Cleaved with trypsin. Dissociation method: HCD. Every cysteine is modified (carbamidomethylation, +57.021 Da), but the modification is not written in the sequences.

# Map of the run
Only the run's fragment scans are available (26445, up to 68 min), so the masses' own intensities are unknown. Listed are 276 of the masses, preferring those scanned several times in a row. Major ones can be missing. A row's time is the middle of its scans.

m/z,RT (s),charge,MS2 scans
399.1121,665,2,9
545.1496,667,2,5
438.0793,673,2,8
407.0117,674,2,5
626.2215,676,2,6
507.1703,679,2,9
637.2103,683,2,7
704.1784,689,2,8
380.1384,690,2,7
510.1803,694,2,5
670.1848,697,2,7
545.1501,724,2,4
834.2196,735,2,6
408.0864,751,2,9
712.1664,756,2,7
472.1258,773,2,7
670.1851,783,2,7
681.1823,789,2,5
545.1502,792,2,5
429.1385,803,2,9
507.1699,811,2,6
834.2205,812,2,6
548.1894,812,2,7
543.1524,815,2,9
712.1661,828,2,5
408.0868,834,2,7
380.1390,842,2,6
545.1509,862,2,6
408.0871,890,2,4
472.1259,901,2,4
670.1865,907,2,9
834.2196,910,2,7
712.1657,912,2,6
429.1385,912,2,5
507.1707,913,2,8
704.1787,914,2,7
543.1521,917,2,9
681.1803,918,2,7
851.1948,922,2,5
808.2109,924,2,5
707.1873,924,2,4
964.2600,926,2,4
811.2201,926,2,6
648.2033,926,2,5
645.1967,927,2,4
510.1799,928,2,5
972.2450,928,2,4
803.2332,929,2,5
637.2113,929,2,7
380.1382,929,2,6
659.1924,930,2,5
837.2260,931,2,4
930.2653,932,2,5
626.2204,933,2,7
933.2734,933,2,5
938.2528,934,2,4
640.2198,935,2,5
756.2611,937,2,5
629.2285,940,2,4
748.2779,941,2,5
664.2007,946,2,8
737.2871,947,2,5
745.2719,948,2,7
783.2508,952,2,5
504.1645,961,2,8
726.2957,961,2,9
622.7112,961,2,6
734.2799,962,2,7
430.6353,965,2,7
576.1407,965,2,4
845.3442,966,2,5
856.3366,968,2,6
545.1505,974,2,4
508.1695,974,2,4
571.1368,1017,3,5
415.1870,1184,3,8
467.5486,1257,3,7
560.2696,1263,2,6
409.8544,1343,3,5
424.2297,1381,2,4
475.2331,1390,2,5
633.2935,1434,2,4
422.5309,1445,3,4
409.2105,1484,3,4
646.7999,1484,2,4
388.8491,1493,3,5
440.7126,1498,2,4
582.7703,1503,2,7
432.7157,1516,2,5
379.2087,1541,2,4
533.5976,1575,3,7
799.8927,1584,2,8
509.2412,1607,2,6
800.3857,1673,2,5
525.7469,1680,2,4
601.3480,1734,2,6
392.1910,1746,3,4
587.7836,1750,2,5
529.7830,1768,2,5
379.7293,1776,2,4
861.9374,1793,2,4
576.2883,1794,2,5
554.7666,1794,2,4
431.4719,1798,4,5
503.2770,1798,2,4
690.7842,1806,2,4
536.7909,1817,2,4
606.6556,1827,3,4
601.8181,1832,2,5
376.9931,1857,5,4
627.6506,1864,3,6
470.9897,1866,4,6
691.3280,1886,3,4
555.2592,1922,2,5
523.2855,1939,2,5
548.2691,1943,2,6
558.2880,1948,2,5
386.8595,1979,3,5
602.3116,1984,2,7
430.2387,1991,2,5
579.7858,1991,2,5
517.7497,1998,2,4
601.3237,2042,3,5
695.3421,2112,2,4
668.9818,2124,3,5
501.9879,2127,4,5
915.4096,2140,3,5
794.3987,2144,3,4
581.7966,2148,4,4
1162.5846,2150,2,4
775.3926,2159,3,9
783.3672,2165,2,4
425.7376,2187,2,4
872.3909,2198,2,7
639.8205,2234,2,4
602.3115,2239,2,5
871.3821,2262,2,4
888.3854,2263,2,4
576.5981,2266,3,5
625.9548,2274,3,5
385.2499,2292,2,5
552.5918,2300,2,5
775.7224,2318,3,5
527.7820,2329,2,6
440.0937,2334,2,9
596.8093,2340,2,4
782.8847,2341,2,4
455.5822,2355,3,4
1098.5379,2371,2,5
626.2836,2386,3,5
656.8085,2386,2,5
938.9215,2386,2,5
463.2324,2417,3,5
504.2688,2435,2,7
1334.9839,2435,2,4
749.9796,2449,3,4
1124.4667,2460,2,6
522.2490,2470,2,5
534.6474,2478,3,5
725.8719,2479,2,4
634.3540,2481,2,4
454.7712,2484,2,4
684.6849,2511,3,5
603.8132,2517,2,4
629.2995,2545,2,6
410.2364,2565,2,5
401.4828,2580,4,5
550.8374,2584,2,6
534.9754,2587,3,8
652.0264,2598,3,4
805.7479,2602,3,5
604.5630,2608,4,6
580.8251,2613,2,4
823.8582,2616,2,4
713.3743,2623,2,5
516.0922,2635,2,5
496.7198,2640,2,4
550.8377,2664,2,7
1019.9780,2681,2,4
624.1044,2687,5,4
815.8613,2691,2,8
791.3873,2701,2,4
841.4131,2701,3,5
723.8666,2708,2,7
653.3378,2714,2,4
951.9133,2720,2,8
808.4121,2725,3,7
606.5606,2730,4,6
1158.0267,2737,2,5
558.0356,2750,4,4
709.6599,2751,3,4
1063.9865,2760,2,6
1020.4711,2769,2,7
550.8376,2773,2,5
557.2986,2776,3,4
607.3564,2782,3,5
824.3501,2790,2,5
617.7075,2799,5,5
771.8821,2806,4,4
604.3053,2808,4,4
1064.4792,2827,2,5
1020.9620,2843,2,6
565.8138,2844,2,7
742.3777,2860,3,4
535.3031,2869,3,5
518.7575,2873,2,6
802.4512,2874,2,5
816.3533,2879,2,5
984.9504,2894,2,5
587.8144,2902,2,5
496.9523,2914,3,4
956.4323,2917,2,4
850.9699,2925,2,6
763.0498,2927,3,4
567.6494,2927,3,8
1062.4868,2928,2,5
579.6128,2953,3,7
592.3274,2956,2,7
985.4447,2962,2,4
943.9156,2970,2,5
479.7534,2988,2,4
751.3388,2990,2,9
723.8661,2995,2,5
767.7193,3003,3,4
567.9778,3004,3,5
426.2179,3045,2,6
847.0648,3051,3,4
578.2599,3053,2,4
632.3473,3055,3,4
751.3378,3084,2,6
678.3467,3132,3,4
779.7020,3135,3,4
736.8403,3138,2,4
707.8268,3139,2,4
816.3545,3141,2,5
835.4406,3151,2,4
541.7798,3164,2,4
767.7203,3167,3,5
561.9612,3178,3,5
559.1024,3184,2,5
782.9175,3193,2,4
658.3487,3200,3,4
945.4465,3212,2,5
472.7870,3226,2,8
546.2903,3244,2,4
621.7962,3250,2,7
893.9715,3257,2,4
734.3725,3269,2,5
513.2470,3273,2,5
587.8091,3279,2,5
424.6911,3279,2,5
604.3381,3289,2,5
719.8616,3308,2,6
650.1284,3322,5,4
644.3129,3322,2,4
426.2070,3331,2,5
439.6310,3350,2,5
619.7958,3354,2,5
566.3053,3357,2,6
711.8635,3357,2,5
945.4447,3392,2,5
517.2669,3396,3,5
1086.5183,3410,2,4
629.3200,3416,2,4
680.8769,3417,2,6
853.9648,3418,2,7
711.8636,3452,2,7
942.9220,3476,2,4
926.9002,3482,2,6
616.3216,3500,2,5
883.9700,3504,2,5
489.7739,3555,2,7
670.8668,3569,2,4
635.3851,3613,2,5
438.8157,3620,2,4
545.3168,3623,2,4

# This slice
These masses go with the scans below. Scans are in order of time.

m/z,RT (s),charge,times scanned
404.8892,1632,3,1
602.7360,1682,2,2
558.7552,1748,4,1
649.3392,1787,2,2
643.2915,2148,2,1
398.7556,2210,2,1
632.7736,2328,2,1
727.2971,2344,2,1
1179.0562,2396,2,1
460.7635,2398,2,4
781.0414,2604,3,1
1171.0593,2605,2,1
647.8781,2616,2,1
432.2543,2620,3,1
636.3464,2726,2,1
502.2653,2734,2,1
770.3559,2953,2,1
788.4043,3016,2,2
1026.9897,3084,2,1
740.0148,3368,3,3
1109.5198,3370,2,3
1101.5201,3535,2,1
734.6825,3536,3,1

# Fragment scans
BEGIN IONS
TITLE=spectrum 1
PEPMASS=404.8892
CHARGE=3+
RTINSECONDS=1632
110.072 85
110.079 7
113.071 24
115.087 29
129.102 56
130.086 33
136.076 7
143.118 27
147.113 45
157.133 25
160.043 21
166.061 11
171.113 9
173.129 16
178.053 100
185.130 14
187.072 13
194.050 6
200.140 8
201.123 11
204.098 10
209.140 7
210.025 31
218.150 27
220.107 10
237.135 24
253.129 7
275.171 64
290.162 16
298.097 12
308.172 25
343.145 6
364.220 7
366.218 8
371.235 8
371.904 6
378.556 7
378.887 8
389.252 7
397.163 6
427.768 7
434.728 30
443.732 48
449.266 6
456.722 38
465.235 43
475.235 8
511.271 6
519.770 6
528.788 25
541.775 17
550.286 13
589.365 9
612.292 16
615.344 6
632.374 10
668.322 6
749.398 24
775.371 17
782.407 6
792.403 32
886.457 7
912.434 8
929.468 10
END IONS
What each peak is: {"147.11": "y1+", "218.15": "y2+", "275.17": "y3+", "632.37": "y6+", "792.40": "y7+", "929.47": "y8+", "465.24": "y8++", "550.29": "y10++", "185.13": "b2+", "129.10": "y1-H2O+", "130.09": "y1-NH3+", "200.14": "y2-H2O+", "201.12": "y2-NH3+", "615.34": "y6-NH3+", "775.37": "y7-NH3+", "912.43": "y8-NH3+", "456.72": "y8-NH3++", "541.78": "y10-NH3++", "157.13": "a2+", "143.12": "internal-AV-CO", "171.11": "internal-AV", "209.14": "internal-VH-CO", "237.14": "internal-VH", "298.10": "internal-HC", "308.17": "internal-AVH", "397.16": "internal-VHC", "110.07": "imm. H"}
Rank 1: IAVHCTVR[Deamidated]GAK - strong

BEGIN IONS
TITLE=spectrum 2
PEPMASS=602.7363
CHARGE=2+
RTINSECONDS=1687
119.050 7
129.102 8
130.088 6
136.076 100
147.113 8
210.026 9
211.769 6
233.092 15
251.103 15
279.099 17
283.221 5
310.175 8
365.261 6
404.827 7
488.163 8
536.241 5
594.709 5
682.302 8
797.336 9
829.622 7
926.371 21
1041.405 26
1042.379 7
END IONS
What each peak is: {"147.11": "y1+", "310.18": "y2+", "682.30": "y5+", "797.34": "y6+", "926.37": "y7+", "1041.41": "y8+", "279.10": "b2+", "129.10": "y1-H2O+", "130.09": "y1-NH3+", "536.24": "y4-NH3+", "251.10": "a2+", "488.16": "internal-EDEN", "136.08": "imm. Y"}
Rank 1: YDEDENEYK - very strong

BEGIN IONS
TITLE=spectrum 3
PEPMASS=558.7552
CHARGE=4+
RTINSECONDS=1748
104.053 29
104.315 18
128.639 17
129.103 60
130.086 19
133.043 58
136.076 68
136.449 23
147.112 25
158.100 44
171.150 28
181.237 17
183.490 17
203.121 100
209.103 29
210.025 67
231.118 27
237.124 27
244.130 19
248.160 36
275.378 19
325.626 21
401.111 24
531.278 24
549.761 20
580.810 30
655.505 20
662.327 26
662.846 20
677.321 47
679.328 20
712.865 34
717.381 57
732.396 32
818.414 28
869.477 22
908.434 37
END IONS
What each peak is: {"147.11": "y1+", "248.16": "y2+", "717.38": "y6+", "818.41": "y7+", "531.28": "y9++", "580.81": "y10++", "712.87": "y12++", "231.12": "b2+", "129.10": "y1-H2O+", "130.09": "y1-NH3+", "203.12": "a2+", "104.05": "imm. M", "133.04": "imm. C(cam)", "136.08": "imm. Y"}
Rank 1: MVQECCTYVDKTPDKETK - strong

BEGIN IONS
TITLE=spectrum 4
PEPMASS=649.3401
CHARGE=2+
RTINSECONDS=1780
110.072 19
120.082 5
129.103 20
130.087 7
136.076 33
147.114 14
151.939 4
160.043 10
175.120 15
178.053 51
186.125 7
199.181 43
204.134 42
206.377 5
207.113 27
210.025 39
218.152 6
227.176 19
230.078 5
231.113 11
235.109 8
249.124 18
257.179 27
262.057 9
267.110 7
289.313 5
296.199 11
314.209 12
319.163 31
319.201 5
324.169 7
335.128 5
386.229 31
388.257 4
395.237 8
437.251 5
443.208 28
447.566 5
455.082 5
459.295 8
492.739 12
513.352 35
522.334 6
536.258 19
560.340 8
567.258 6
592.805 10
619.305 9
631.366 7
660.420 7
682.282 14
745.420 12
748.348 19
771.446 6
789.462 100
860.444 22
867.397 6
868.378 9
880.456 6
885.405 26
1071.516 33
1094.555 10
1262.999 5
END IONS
What each peak is: {"147.11": "y1+", "204.13": "y2+", "319.16": "y3+", "619.31": "y6+", "748.35": "y7+", "885.41": "y8+", "443.21": "y8++", "492.74": "y9++", "1071.52": "y10+", "536.26": "y10++", "592.81": "y11++", "227.18": "b2+", "314.21": "b3+", "880.46": "b8+", "1094.56": "b10+", "129.10": "y1-H2O+", "130.09": "y1-NH3+", "186.13": "y2-H2O+", "867.40": "y8-H2O+", "868.38": "y8-NH3+", "296.20": "b3-H2O+", "199.18": "a2+", "324.17": "internal-SVH", "437.25": "internal-ISVH", "110.07": "imm. H"}
Rank 1: IISVHENSVN[Deamidated]GK - very strong

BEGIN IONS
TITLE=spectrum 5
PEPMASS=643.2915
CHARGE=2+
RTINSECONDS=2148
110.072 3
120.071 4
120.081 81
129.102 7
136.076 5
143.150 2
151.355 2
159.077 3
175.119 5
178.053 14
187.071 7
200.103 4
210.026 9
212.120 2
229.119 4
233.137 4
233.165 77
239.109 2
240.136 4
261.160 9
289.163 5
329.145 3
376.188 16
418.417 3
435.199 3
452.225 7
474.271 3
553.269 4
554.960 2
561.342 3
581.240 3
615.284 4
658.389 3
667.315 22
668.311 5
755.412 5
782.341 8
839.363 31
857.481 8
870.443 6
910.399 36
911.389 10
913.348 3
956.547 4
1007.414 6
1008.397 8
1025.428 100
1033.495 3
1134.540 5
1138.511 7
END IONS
What each peak is: {"175.12": "y1+", "289.16": "y3+", "452.23": "y4+", "553.27": "y5+", "667.32": "y6+", "782.34": "y7+", "839.36": "y8+", "910.40": "y9+", "1025.43": "y10+", "1138.51": "y11+", "261.16": "b2+", "376.19": "b3+", "435.20": "y4-NH3+", "1007.41": "y10-H2O+", "1008.40": "y10-NH3+", "233.17": "a2+", "159.08": "internal-DA-CO", "187.07": "internal-DA", "229.12": "internal-ID", "120.08": "imm. F", "136.08": "imm. Y"}
Rank 1: FIDAGDNTYGGR - very strong

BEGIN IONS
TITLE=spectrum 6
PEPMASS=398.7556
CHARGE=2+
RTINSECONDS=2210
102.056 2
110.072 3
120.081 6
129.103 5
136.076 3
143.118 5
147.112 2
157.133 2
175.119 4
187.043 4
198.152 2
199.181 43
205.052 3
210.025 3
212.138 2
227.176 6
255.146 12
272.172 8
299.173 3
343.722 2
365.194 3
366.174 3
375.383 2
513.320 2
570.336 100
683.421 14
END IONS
What each peak is: {"175.12": "y1+", "272.17": "y2+", "513.32": "y4+", "570.34": "y5+", "683.42": "y6+", "227.18": "b2+", "255.15": "y2-NH3+", "199.18": "a2+", "299.17": "internal-GIQ"}
Rank 1: LIGIQPR - strong

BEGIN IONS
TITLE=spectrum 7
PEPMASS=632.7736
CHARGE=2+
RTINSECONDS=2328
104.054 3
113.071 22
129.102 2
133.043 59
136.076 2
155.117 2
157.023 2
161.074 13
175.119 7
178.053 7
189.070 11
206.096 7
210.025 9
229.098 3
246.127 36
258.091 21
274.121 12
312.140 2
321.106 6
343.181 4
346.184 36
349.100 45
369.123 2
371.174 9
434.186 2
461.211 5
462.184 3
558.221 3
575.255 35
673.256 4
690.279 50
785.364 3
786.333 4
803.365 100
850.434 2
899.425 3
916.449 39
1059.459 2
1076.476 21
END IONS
What each peak is: {"175.12": "y1+", "346.18": "y3+", "461.21": "y4+", "575.26": "y5+", "690.28": "y6+", "803.37": "y7+", "916.45": "y8+", "1076.48": "y9+", "189.07": "b2+", "349.10": "b3+", "462.18": "b4+", "558.22": "y5-NH3+", "673.26": "y6-NH3+", "899.43": "y8-NH3+", "1059.46": "y9-NH3+", "786.33": "b7-H2O+", "161.07": "a2+", "321.11": "a3+", "434.19": "a4+", "246.13": "internal-CI-CO", "274.12": "internal-CI", "104.05": "imm. M", "133.04": "imm. C(cam)"}
Rank 1: GMCILDNDGNR - very strong

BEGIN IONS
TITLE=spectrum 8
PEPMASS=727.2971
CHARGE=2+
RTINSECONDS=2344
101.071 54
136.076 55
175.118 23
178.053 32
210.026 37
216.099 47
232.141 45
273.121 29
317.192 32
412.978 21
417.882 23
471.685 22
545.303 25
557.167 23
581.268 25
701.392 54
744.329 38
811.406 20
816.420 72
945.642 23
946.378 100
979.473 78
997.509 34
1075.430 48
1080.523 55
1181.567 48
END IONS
What each peak is: {"175.12": "y1+", "232.14": "y2+", "581.27": "y5+", "744.33": "y6+", "946.38": "y8+", "1075.43": "y9+", "216.10": "b2+", "136.08": "imm. Y"}
Rank 1: TNYESDYSFDGR - very strong

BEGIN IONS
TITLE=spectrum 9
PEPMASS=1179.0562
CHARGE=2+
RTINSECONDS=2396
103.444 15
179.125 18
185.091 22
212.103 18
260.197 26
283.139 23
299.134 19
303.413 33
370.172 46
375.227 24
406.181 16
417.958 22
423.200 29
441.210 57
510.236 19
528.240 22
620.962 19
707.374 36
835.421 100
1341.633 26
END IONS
What each peak is: {"260.20": "y2+", "375.23": "y3+", "707.37": "y6+", "835.42": "y8+", "185.09": "b2+", "299.13": "b3+", "370.17": "b4+", "441.21": "b5+", "528.24": "b6+", "423.20": "b5-H2O+", "510.24": "b6-H2O+", "212.10": "internal-PN", "283.14": "internal-PNA"}
Rank 1: SPNAASTSSN[Deamidated]VTM[Oxidation]TRGAANFDIK - weak; else SPNAASTSSNVTM[Oxidation]TRGAAN[Deamidated]FDIK - very weak

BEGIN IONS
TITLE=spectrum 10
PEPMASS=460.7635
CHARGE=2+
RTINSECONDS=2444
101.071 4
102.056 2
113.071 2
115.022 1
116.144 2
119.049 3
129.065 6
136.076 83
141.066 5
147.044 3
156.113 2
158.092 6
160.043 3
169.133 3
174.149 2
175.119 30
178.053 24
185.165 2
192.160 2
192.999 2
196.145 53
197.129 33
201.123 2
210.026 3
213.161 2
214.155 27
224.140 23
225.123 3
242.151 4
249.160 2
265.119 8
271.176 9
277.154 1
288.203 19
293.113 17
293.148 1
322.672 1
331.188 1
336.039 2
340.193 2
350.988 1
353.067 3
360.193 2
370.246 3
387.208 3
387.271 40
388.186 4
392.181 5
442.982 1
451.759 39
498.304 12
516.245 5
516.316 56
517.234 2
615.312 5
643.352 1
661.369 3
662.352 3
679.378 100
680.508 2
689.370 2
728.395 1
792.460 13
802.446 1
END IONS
What each peak is: {"175.12": "y1+", "288.20": "y2+", "387.27": "y3+", "516.32": "y4+", "679.38": "y5+", "340.19": "y5++", "792.46": "y6+", "242.15": "b2+", "158.09": "y1-NH3+", "271.18": "y2-NH3+", "370.25": "y3-NH3+", "498.30": "y4-H2O+", "661.37": "y5-H2O+", "662.35": "y5-NH3+", "331.19": "y5-H2O++", "224.14": "b2-H2O+", "225.12": "b2-NH3+", "387.21": "b3-H2O+", "388.19": "b3-NH3+", "516.25": "b4-H2O+", "517.23": "b4-NH3+", "615.31": "b5-H2O+", "728.40": "b6-H2O+", "101.07": "a1+", "214.16": "a2+", "451.76": "parent-H2O++", "185.17": "internal-VL-CO", "213.16": "internal-VL", "249.16": "internal-LY-CO", "265.12": "internal-YE-CO", "277.15": "internal-LY", "293.11": "internal-YE", "392.18": "internal-YEV", "102.06": "imm. E", "136.08": "imm. Y"}
Rank 1: QLYEVLR - very strong

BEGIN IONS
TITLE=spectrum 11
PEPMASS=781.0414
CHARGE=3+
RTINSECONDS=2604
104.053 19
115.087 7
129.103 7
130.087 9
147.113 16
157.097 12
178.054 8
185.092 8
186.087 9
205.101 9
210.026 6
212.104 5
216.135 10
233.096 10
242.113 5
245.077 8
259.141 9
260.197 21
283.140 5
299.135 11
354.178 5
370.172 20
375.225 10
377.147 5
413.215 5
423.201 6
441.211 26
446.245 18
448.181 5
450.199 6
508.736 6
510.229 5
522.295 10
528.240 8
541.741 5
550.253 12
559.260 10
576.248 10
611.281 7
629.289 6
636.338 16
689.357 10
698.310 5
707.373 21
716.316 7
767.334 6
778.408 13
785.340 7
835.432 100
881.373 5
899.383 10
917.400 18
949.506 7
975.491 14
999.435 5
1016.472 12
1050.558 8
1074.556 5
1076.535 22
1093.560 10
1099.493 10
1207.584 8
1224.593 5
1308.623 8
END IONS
What each peak is: {"147.11": "y1+", "260.20": "y2+", "375.23": "y3+", "522.30": "y4+", "636.34": "y5+", "707.37": "y6+", "778.41": "y7+", "835.43": "y8+", "1093.56": "y10+", "1224.59": "y11+", "185.09": "b2+", "299.14": "b3+", "370.17": "b4+", "441.21": "b5+", "528.24": "b6+", "629.29": "b7+", "716.32": "b8+", "917.40": "b10+", "1016.47": "b11+", "129.10": "y1-H2O+", "130.09": "y1-NH3+", "689.36": "y6-H2O+", "975.49": "y9-NH3+", "1076.54": "y10-NH3+", "1207.58": "y11-NH3+", "1308.62": "y12-NH3+", "423.20": "b5-H2O+", "510.23": "b6-H2O+", "611.28": "b7-H2O+", "698.31": "b8-H2O+", "785.34": "b9-H2O+", "899.38": "b10-H2O+", "999.44": "b11-NH3+", "1099.49": "b12-H2O+", "157.10": "a2+", "413.22": "a5+", "186.09": "internal-NA", "205.10": "internal-TM-CO", "212.10": "internal-PN", "233.10": "internal-TM", "259.14": "internal-TR[Deamidated]", "283.14": "internal-PNA", "354.18": "internal-PNAA", "377.15": "internal-NFD", "448.18": "internal-ANFD", "104.05": "imm. M"}
Rank 1: SPNAASTSSNVTMTR[Deamidated]GAANFDIK - strong

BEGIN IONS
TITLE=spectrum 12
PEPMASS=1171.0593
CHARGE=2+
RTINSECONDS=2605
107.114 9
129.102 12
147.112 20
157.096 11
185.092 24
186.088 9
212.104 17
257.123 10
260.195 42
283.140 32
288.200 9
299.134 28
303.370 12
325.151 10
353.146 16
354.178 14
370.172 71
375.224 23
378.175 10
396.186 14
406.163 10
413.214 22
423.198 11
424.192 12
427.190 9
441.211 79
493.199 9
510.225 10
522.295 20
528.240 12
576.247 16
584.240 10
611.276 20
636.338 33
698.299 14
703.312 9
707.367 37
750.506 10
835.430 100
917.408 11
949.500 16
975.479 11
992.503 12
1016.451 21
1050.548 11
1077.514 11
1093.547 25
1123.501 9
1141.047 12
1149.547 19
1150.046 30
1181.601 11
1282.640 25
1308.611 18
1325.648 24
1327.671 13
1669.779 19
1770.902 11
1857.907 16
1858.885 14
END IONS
The same neutral mass as scan 11, in a different charge state and at about the same time. Recurring here: scan 11's y1+, y2+, y3+, y4+, y5+, y6+, y8+ and y10+.
What each peak is: {"147.11": "y1+", "260.20": "y2+", "375.22": "y3+", "522.30": "y4+", "636.34": "y5+", "707.37": "y6+", "835.43": "y8+", "992.50": "y9+", "1093.55": "y10+", "1325.65": "y12+", "185.09": "b2+", "299.13": "b3+", "370.17": "b4+", "441.21": "b5+", "528.24": "b6+", "917.41": "b10+", "1016.45": "b11+", "129.10": "y1-H2O+", "975.48": "y9-NH3+", "1308.61": "y12-NH3+", "353.15": "b4-NH3+", "423.20": "b5-H2O+", "510.23": "b6-H2O+", "611.28": "b7-H2O+", "698.30": "b8-H2O+", "157.10": "a2+", "413.21": "a5+", "186.09": "internal-NA", "212.10": "internal-PN", "257.12": "internal-NAA", "283.14": "internal-PNA", "354.18": "internal-PNAA"}
Rank 1: SPNAASTSSNVTMTR[Deamidated]GAANFDIK - strong

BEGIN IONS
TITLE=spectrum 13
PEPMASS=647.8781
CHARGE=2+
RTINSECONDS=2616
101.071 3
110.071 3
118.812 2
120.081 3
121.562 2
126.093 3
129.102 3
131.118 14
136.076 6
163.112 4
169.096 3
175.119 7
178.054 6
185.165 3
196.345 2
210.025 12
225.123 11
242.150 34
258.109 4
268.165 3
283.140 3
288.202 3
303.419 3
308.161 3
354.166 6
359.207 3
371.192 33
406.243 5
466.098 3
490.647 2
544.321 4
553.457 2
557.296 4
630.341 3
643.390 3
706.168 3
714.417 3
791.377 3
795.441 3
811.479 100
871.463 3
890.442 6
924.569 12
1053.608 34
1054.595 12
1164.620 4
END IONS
What each peak is: {"175.12": "y1+", "544.32": "y4+", "643.39": "y5+", "811.48": "y7+", "406.24": "y7++", "924.57": "y8+", "1053.61": "y9+", "242.15": "b2+", "371.19": "b3+", "225.12": "b2-NH3+", "354.17": "b3-NH3+", "169.10": "internal-PA", "258.11": "internal-QE", "268.17": "internal-PAV", "101.07": "imm. Q"}
Rank 1: LQELPAVIQQR - very strong

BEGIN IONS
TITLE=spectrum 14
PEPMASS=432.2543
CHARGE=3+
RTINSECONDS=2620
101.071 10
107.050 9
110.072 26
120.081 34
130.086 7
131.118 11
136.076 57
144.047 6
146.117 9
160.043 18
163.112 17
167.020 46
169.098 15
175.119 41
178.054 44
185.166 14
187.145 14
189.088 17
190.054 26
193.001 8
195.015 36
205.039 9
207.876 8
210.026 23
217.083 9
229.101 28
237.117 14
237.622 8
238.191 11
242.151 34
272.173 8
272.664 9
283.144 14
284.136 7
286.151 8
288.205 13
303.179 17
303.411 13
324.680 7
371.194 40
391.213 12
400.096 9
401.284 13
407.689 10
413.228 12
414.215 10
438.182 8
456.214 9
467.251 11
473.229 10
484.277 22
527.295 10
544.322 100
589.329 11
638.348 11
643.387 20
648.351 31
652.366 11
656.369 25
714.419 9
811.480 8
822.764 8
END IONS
Same neutral mass as scan 13, in a different charge state and at about the same time. Recurring here: that scan's b2+, b3+, y1+, y4+, y5+ and y7+.
What each peak is: {"175.12": "y1+", "303.18": "y2+", "544.32": "y4+", "272.66": "y4++", "643.39": "y5+", "714.42": "y6+", "811.48": "y7+", "242.15": "b2+", "371.19": "b3+", "484.28": "b4+", "652.37": "b6+", "286.15": "y2-NH3+", "413.23": "y3-H2O+", "414.22": "y3-NH3+", "527.30": "y4-NH3+", "467.25": "b4-NH3+", "101.07": "imm. Q"}
Rank 1: LQELPAVIQQR - very strong

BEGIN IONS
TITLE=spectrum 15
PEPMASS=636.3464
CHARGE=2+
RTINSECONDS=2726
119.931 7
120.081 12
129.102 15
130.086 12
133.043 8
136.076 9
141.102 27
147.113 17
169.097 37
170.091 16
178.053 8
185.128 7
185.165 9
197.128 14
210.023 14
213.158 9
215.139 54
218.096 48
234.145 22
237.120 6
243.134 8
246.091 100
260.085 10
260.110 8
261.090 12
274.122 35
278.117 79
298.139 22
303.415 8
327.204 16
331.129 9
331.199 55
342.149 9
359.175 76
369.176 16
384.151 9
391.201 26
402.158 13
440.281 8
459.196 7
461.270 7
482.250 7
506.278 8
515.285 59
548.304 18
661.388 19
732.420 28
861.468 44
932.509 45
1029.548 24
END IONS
What each peak is: {"147.11": "y1+", "234.15": "y2+", "461.27": "y4+", "548.30": "y5+", "661.39": "y6+", "331.20": "y6++", "732.42": "y7+", "861.47": "y8+", "932.51": "y9+", "1029.55": "y10+", "515.29": "y10++", "243.13": "b2+", "129.10": "y1-H2O+", "130.09": "y1-NH3+", "506.28": "y10-H2O++", "215.14": "a2+", "298.14": "internal-PAE", "369.18": "internal-PAEA"}
Rank 1: ELPAEALSNISK - very strong

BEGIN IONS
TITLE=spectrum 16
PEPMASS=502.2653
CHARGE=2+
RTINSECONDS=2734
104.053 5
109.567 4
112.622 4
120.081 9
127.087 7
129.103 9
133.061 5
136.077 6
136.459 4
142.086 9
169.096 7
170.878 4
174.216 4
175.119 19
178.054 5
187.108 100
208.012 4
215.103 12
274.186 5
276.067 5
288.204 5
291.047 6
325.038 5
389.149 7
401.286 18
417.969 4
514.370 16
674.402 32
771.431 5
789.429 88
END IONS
What each peak is: {"175.12": "y1+", "288.20": "y2+", "401.29": "y3+", "514.37": "y4+", "674.40": "y5+", "789.43": "y6+", "215.10": "b2+", "187.11": "a2+", "276.07": "internal-DC", "389.15": "internal-DCI"}
Rank 1: DVDCIIIR - very strong

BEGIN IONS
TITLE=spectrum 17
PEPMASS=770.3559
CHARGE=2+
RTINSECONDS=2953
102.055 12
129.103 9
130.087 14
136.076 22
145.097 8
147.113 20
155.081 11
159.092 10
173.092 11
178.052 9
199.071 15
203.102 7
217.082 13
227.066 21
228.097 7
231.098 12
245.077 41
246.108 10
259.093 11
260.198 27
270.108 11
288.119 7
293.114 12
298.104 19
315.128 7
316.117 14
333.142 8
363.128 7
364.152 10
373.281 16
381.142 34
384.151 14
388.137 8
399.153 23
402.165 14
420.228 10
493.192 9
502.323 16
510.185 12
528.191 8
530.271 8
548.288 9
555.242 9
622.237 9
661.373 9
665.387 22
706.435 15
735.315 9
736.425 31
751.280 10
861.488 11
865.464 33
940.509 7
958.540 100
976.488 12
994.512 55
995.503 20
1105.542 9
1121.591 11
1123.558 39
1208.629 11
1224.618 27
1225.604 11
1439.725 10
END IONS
What each peak is: {"147.11": "y1+", "260.20": "y2+", "373.28": "y3+", "502.32": "y4+", "665.39": "y5+", "736.43": "y6+", "865.46": "y7+", "994.51": "y8+", "1123.56": "y9+", "1224.62": "y10+", "245.08": "b2+", "316.12": "b3+", "129.10": "y1-H2O+", "130.09": "y1-NH3+", "976.49": "y8-H2O+", "1105.54": "y9-H2O+", "227.07": "b2-H2O+", "298.10": "b3-H2O+", "399.15": "b4-H2O+", "528.19": "b5-H2O+", "102.06": "a1+", "217.08": "a2+", "288.12": "a3+", "145.10": "internal-AT-CO", "155.08": "internal-AT-H2O", "173.09": "internal-AT", "203.10": "internal-TE-CO", "231.10": "internal-TE", "259.09": "internal-EE", "293.11": "internal-YE", "364.15": "internal-EAY", "388.14": "internal-EEE", "493.19": "internal-EEAY", "136.08": "imm. Y"}
Rank 1: EDATEEEAYEILK - very strong

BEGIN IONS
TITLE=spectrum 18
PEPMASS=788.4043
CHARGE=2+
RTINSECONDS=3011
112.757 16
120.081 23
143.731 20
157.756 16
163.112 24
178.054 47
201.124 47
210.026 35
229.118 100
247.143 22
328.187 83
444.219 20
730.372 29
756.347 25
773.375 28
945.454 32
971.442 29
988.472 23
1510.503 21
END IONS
What each peak is: {"773.38": "y6+", "444.22": "y7++", "988.47": "y8+", "229.12": "b2+", "328.19": "b3+", "756.35": "y6-NH3+", "971.44": "y8-NH3+", "201.12": "a2+", "247.14": "internal-VF", "120.08": "imm. F"}
Rank 1: DLVFITNPDQR[Deamidated]EK - moderate; else DLVFITNPDQ[Deamidated]REK - very weak
Too few site-determining ions to place the modification firmly.

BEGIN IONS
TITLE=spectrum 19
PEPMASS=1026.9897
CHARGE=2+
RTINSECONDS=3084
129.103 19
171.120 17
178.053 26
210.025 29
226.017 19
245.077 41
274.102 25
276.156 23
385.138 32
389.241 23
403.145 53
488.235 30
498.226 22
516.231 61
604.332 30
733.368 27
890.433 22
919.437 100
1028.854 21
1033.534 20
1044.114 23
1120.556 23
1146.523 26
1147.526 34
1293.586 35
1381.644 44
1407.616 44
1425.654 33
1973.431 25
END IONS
What each peak is: {"276.16": "y2+", "389.24": "y3+", "604.33": "y5+", "733.37": "y6+", "919.44": "y8+", "890.43": "y15++", "274.10": "b3+", "403.15": "b4+", "516.23": "b5+", "129.10": "y1-H2O+", "1407.62": "y12-NH3+", "385.14": "b4-H2O+", "498.23": "b5-H2O+", "488.24": "a5+", "245.08": "internal-DE"}
Rank 1: SADELLN[Deamidated]FSRGEESQLEK - strong

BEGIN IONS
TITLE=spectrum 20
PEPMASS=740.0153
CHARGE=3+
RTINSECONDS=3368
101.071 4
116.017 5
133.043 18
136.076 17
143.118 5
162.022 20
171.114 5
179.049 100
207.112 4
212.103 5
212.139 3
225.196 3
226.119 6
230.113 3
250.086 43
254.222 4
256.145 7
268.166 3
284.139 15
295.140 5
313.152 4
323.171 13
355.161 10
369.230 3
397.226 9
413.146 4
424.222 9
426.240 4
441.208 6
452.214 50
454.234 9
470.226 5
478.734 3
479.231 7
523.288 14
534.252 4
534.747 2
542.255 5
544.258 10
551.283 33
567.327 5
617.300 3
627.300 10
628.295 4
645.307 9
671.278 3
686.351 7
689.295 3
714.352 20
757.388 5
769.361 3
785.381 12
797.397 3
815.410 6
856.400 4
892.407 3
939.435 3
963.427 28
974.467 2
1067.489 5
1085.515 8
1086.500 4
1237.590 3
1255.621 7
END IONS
What each peak is: {"179.05": "y1+", "250.09": "y2+", "413.15": "y3+", "963.43": "y8+", "171.11": "b2+", "268.17": "b3+", "567.33": "b5+", "714.35": "b6+", "815.41": "b7+", "1255.62": "b11+", "797.40": "b7-H2O+", "1237.59": "b11-H2O+", "143.12": "a2+", "295.14": "internal-TPN-H2O", "313.15": "internal-TPN", "323.17": "internal-QPP", "355.16": "internal-PQE", "397.23": "internal-PWI", "424.22": "internal-TQPP", "441.21": "internal-PNTQ", "452.21": "internal-PPQE", "544.26": "internal-PWIM[Oxidation]", "551.28": "internal-PPQEV", "645.31": "internal-PWIM[Oxidation]T", "101.07": "imm. Q", "133.04": "imm. C(cam)", "136.08": "imm. Y"}
Rank 1: VAPWIM[Oxidation]TPNTQPPQEVYAC - very strong

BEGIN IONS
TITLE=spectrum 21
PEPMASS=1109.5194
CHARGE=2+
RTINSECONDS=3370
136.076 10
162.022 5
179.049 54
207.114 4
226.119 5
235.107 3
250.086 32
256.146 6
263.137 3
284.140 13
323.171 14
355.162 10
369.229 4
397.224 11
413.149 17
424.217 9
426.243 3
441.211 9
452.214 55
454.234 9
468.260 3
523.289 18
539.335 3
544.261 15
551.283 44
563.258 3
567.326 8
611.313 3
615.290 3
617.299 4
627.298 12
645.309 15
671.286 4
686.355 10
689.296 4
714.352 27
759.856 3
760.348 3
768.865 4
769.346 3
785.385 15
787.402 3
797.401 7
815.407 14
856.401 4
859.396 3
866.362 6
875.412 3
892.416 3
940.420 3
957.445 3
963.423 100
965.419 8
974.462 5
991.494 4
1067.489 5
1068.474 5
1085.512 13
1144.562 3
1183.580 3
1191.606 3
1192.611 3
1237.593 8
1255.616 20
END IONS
Same neutral mass as scan 20, in a different charge state and at about the same time. The peaks in common include scan 20's b5+, b6+, b7+, b11+, y1+, y2+, y3+ and y8+.
What each peak is: {"179.05": "y1+", "250.09": "y2+", "413.15": "y3+", "866.36": "y7+", "963.42": "y8+", "567.33": "b5+", "714.35": "b6+", "815.41": "b7+", "1255.62": "b11+", "797.40": "b7-H2O+", "1237.59": "b11-H2O+", "539.34": "a5+", "207.11": "internal-YA-CO", "226.12": "internal-QP", "235.11": "internal-YA", "256.15": "internal-PW-CO", "263.14": "internal-VY", "284.14": "internal-PW", "323.17": "internal-QPP", "355.16": "internal-PQE", "397.22": "internal-PWI", "424.22": "internal-TQPP", "441.21": "internal-PNTQ", "452.21": "internal-PPQE", "468.26": "internal-APWI", "544.26": "internal-PWIM[Oxidation]", "551.28": "internal-PPQEV", "645.31": "internal-PWIM[Oxidation]T", "136.08": "imm. Y"}
Rank 1: VAPWIM[Oxidation]TPNTQPPQEVYAC - strong

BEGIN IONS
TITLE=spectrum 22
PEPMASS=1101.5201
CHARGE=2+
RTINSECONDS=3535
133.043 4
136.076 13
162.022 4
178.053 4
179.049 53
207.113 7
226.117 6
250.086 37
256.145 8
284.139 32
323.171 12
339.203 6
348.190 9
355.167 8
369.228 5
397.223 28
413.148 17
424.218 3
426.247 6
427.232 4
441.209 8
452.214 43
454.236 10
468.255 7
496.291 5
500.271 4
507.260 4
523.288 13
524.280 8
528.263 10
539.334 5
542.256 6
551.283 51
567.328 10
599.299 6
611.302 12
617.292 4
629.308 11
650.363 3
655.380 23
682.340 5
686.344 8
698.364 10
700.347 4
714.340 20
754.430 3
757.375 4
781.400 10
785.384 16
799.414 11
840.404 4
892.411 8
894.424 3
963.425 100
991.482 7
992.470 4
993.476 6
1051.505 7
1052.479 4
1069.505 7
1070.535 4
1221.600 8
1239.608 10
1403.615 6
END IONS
Relative to scan 20, the neutral mass is about 16.00 Da lighter. Recurring here: that scan's b5+, y1+, y2+, y3+ and y8+. Moved by the same mass: that scan's b6+ to 698.36, b7+ to 799.41, b11+ to 1239.61.
What each peak is: {"179.05": "y1+", "250.09": "y2+", "413.15": "y3+", "963.43": "y8+", "1403.62": "y12+", "567.33": "b5+", "698.36": "b6+", "799.41": "b7+", "1239.61": "b11+", "781.40": "b7-H2O+", "993.48": "b9-NH3+", "1221.60": "b11-H2O+", "539.33": "a5+", "323.17": "internal-QPP", "397.22": "internal-PWI", "424.22": "internal-TQPP", "441.21": "internal-PNTQ", "452.21": "internal-PPQE", "528.26": "internal-PWIM", "551.28": "internal-PPQEV", "617.29": "internal-PQEVY", "629.31": "internal-PWIMT", "714.34": "internal-PPQEVY", "133.04": "imm. C(cam)", "136.08": "imm. Y"}
Rank 1: VAPWIMTPNTQPPQEVYAC - strong

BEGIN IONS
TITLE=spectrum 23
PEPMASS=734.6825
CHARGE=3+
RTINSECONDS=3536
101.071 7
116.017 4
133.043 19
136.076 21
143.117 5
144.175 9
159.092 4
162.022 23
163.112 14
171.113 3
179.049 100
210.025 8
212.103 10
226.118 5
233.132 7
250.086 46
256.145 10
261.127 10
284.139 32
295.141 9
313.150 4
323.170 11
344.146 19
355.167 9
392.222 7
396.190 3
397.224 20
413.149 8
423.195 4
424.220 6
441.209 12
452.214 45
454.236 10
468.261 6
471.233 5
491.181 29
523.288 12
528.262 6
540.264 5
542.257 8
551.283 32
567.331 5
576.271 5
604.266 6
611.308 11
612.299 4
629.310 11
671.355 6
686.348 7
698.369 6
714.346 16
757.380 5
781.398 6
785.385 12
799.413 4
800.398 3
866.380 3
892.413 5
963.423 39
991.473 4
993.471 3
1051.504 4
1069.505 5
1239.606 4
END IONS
Same neutral mass as scan 22, in a different charge state and at about the same time. Shared peaks include scan 22's b5+, b6+, b7+, y1+, y2+, y3+ and y8+.
What each peak is: {"179.05": "y1+", "250.09": "y2+", "413.15": "y3+", "963.42": "y8+", "171.11": "b2+", "567.33": "b5+", "698.37": "b6+", "799.41": "b7+", "143.12": "a2+", "295.14": "internal-TPN-H2O", "313.15": "internal-TPN", "323.17": "internal-QPP", "397.22": "internal-PWI", "424.22": "internal-TQPP", "441.21": "internal-PNTQ", "452.21": "internal-PPQE", "468.26": "internal-APWI", "528.26": "internal-PWIM", "551.28": "internal-PPQEV", "629.31": "internal-PWIMT", "714.35": "internal-PPQEVY", "101.07": "imm. Q", "133.04": "imm. C(cam)", "136.08": "imm. Y", "159.09": "imm. W"}
Rank 1: VAPWIMTPNTQPPQEVYAC - very strong

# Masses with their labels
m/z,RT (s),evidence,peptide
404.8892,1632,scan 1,IAVHCTVR[Deamidated]GAK
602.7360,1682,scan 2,YDEDENEYK
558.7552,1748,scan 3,MVQECCTYVDKTPDKETK
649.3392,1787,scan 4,IISVHENSVN[Deamidated]GK
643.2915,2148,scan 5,FIDAGDNTYGGR
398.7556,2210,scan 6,LIGIQPR
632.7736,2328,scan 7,GMCILDNDGNR
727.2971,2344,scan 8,TNYESDYSFDGR
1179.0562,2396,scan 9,SPNAASTSSN[Deamidated]VTM[Oxidation]TRGAANFDIK (uncertain)
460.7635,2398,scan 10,QLYEVLR
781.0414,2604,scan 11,SPNAASTSSNVTMTR[Deamidated]GAANFDIK
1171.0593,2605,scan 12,SPNAASTSSNVTMTR[Deamidated]GAANFDIK
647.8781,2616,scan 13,LQELPAVIQQR
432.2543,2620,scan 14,LQELPAVIQQR
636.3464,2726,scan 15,ELPAEALSNISK
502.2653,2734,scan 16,DVDCIIIR
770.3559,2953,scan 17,EDATEEEAYEILK
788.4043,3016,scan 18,DLVFITNPDQR[Deamidated]EK (site uncertain)
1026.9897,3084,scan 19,SADELLN[Deamidated]FSRGEESQLEK
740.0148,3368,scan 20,VAPWIM[Oxidation]TPNTQPPQEVYAC
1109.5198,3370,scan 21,VAPWIM[Oxidation]TPNTQPPQEVYAC
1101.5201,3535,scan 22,VAPWIMTPNTQPPQEVYAC
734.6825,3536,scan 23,VAPWIMTPNTQPPQEVYAC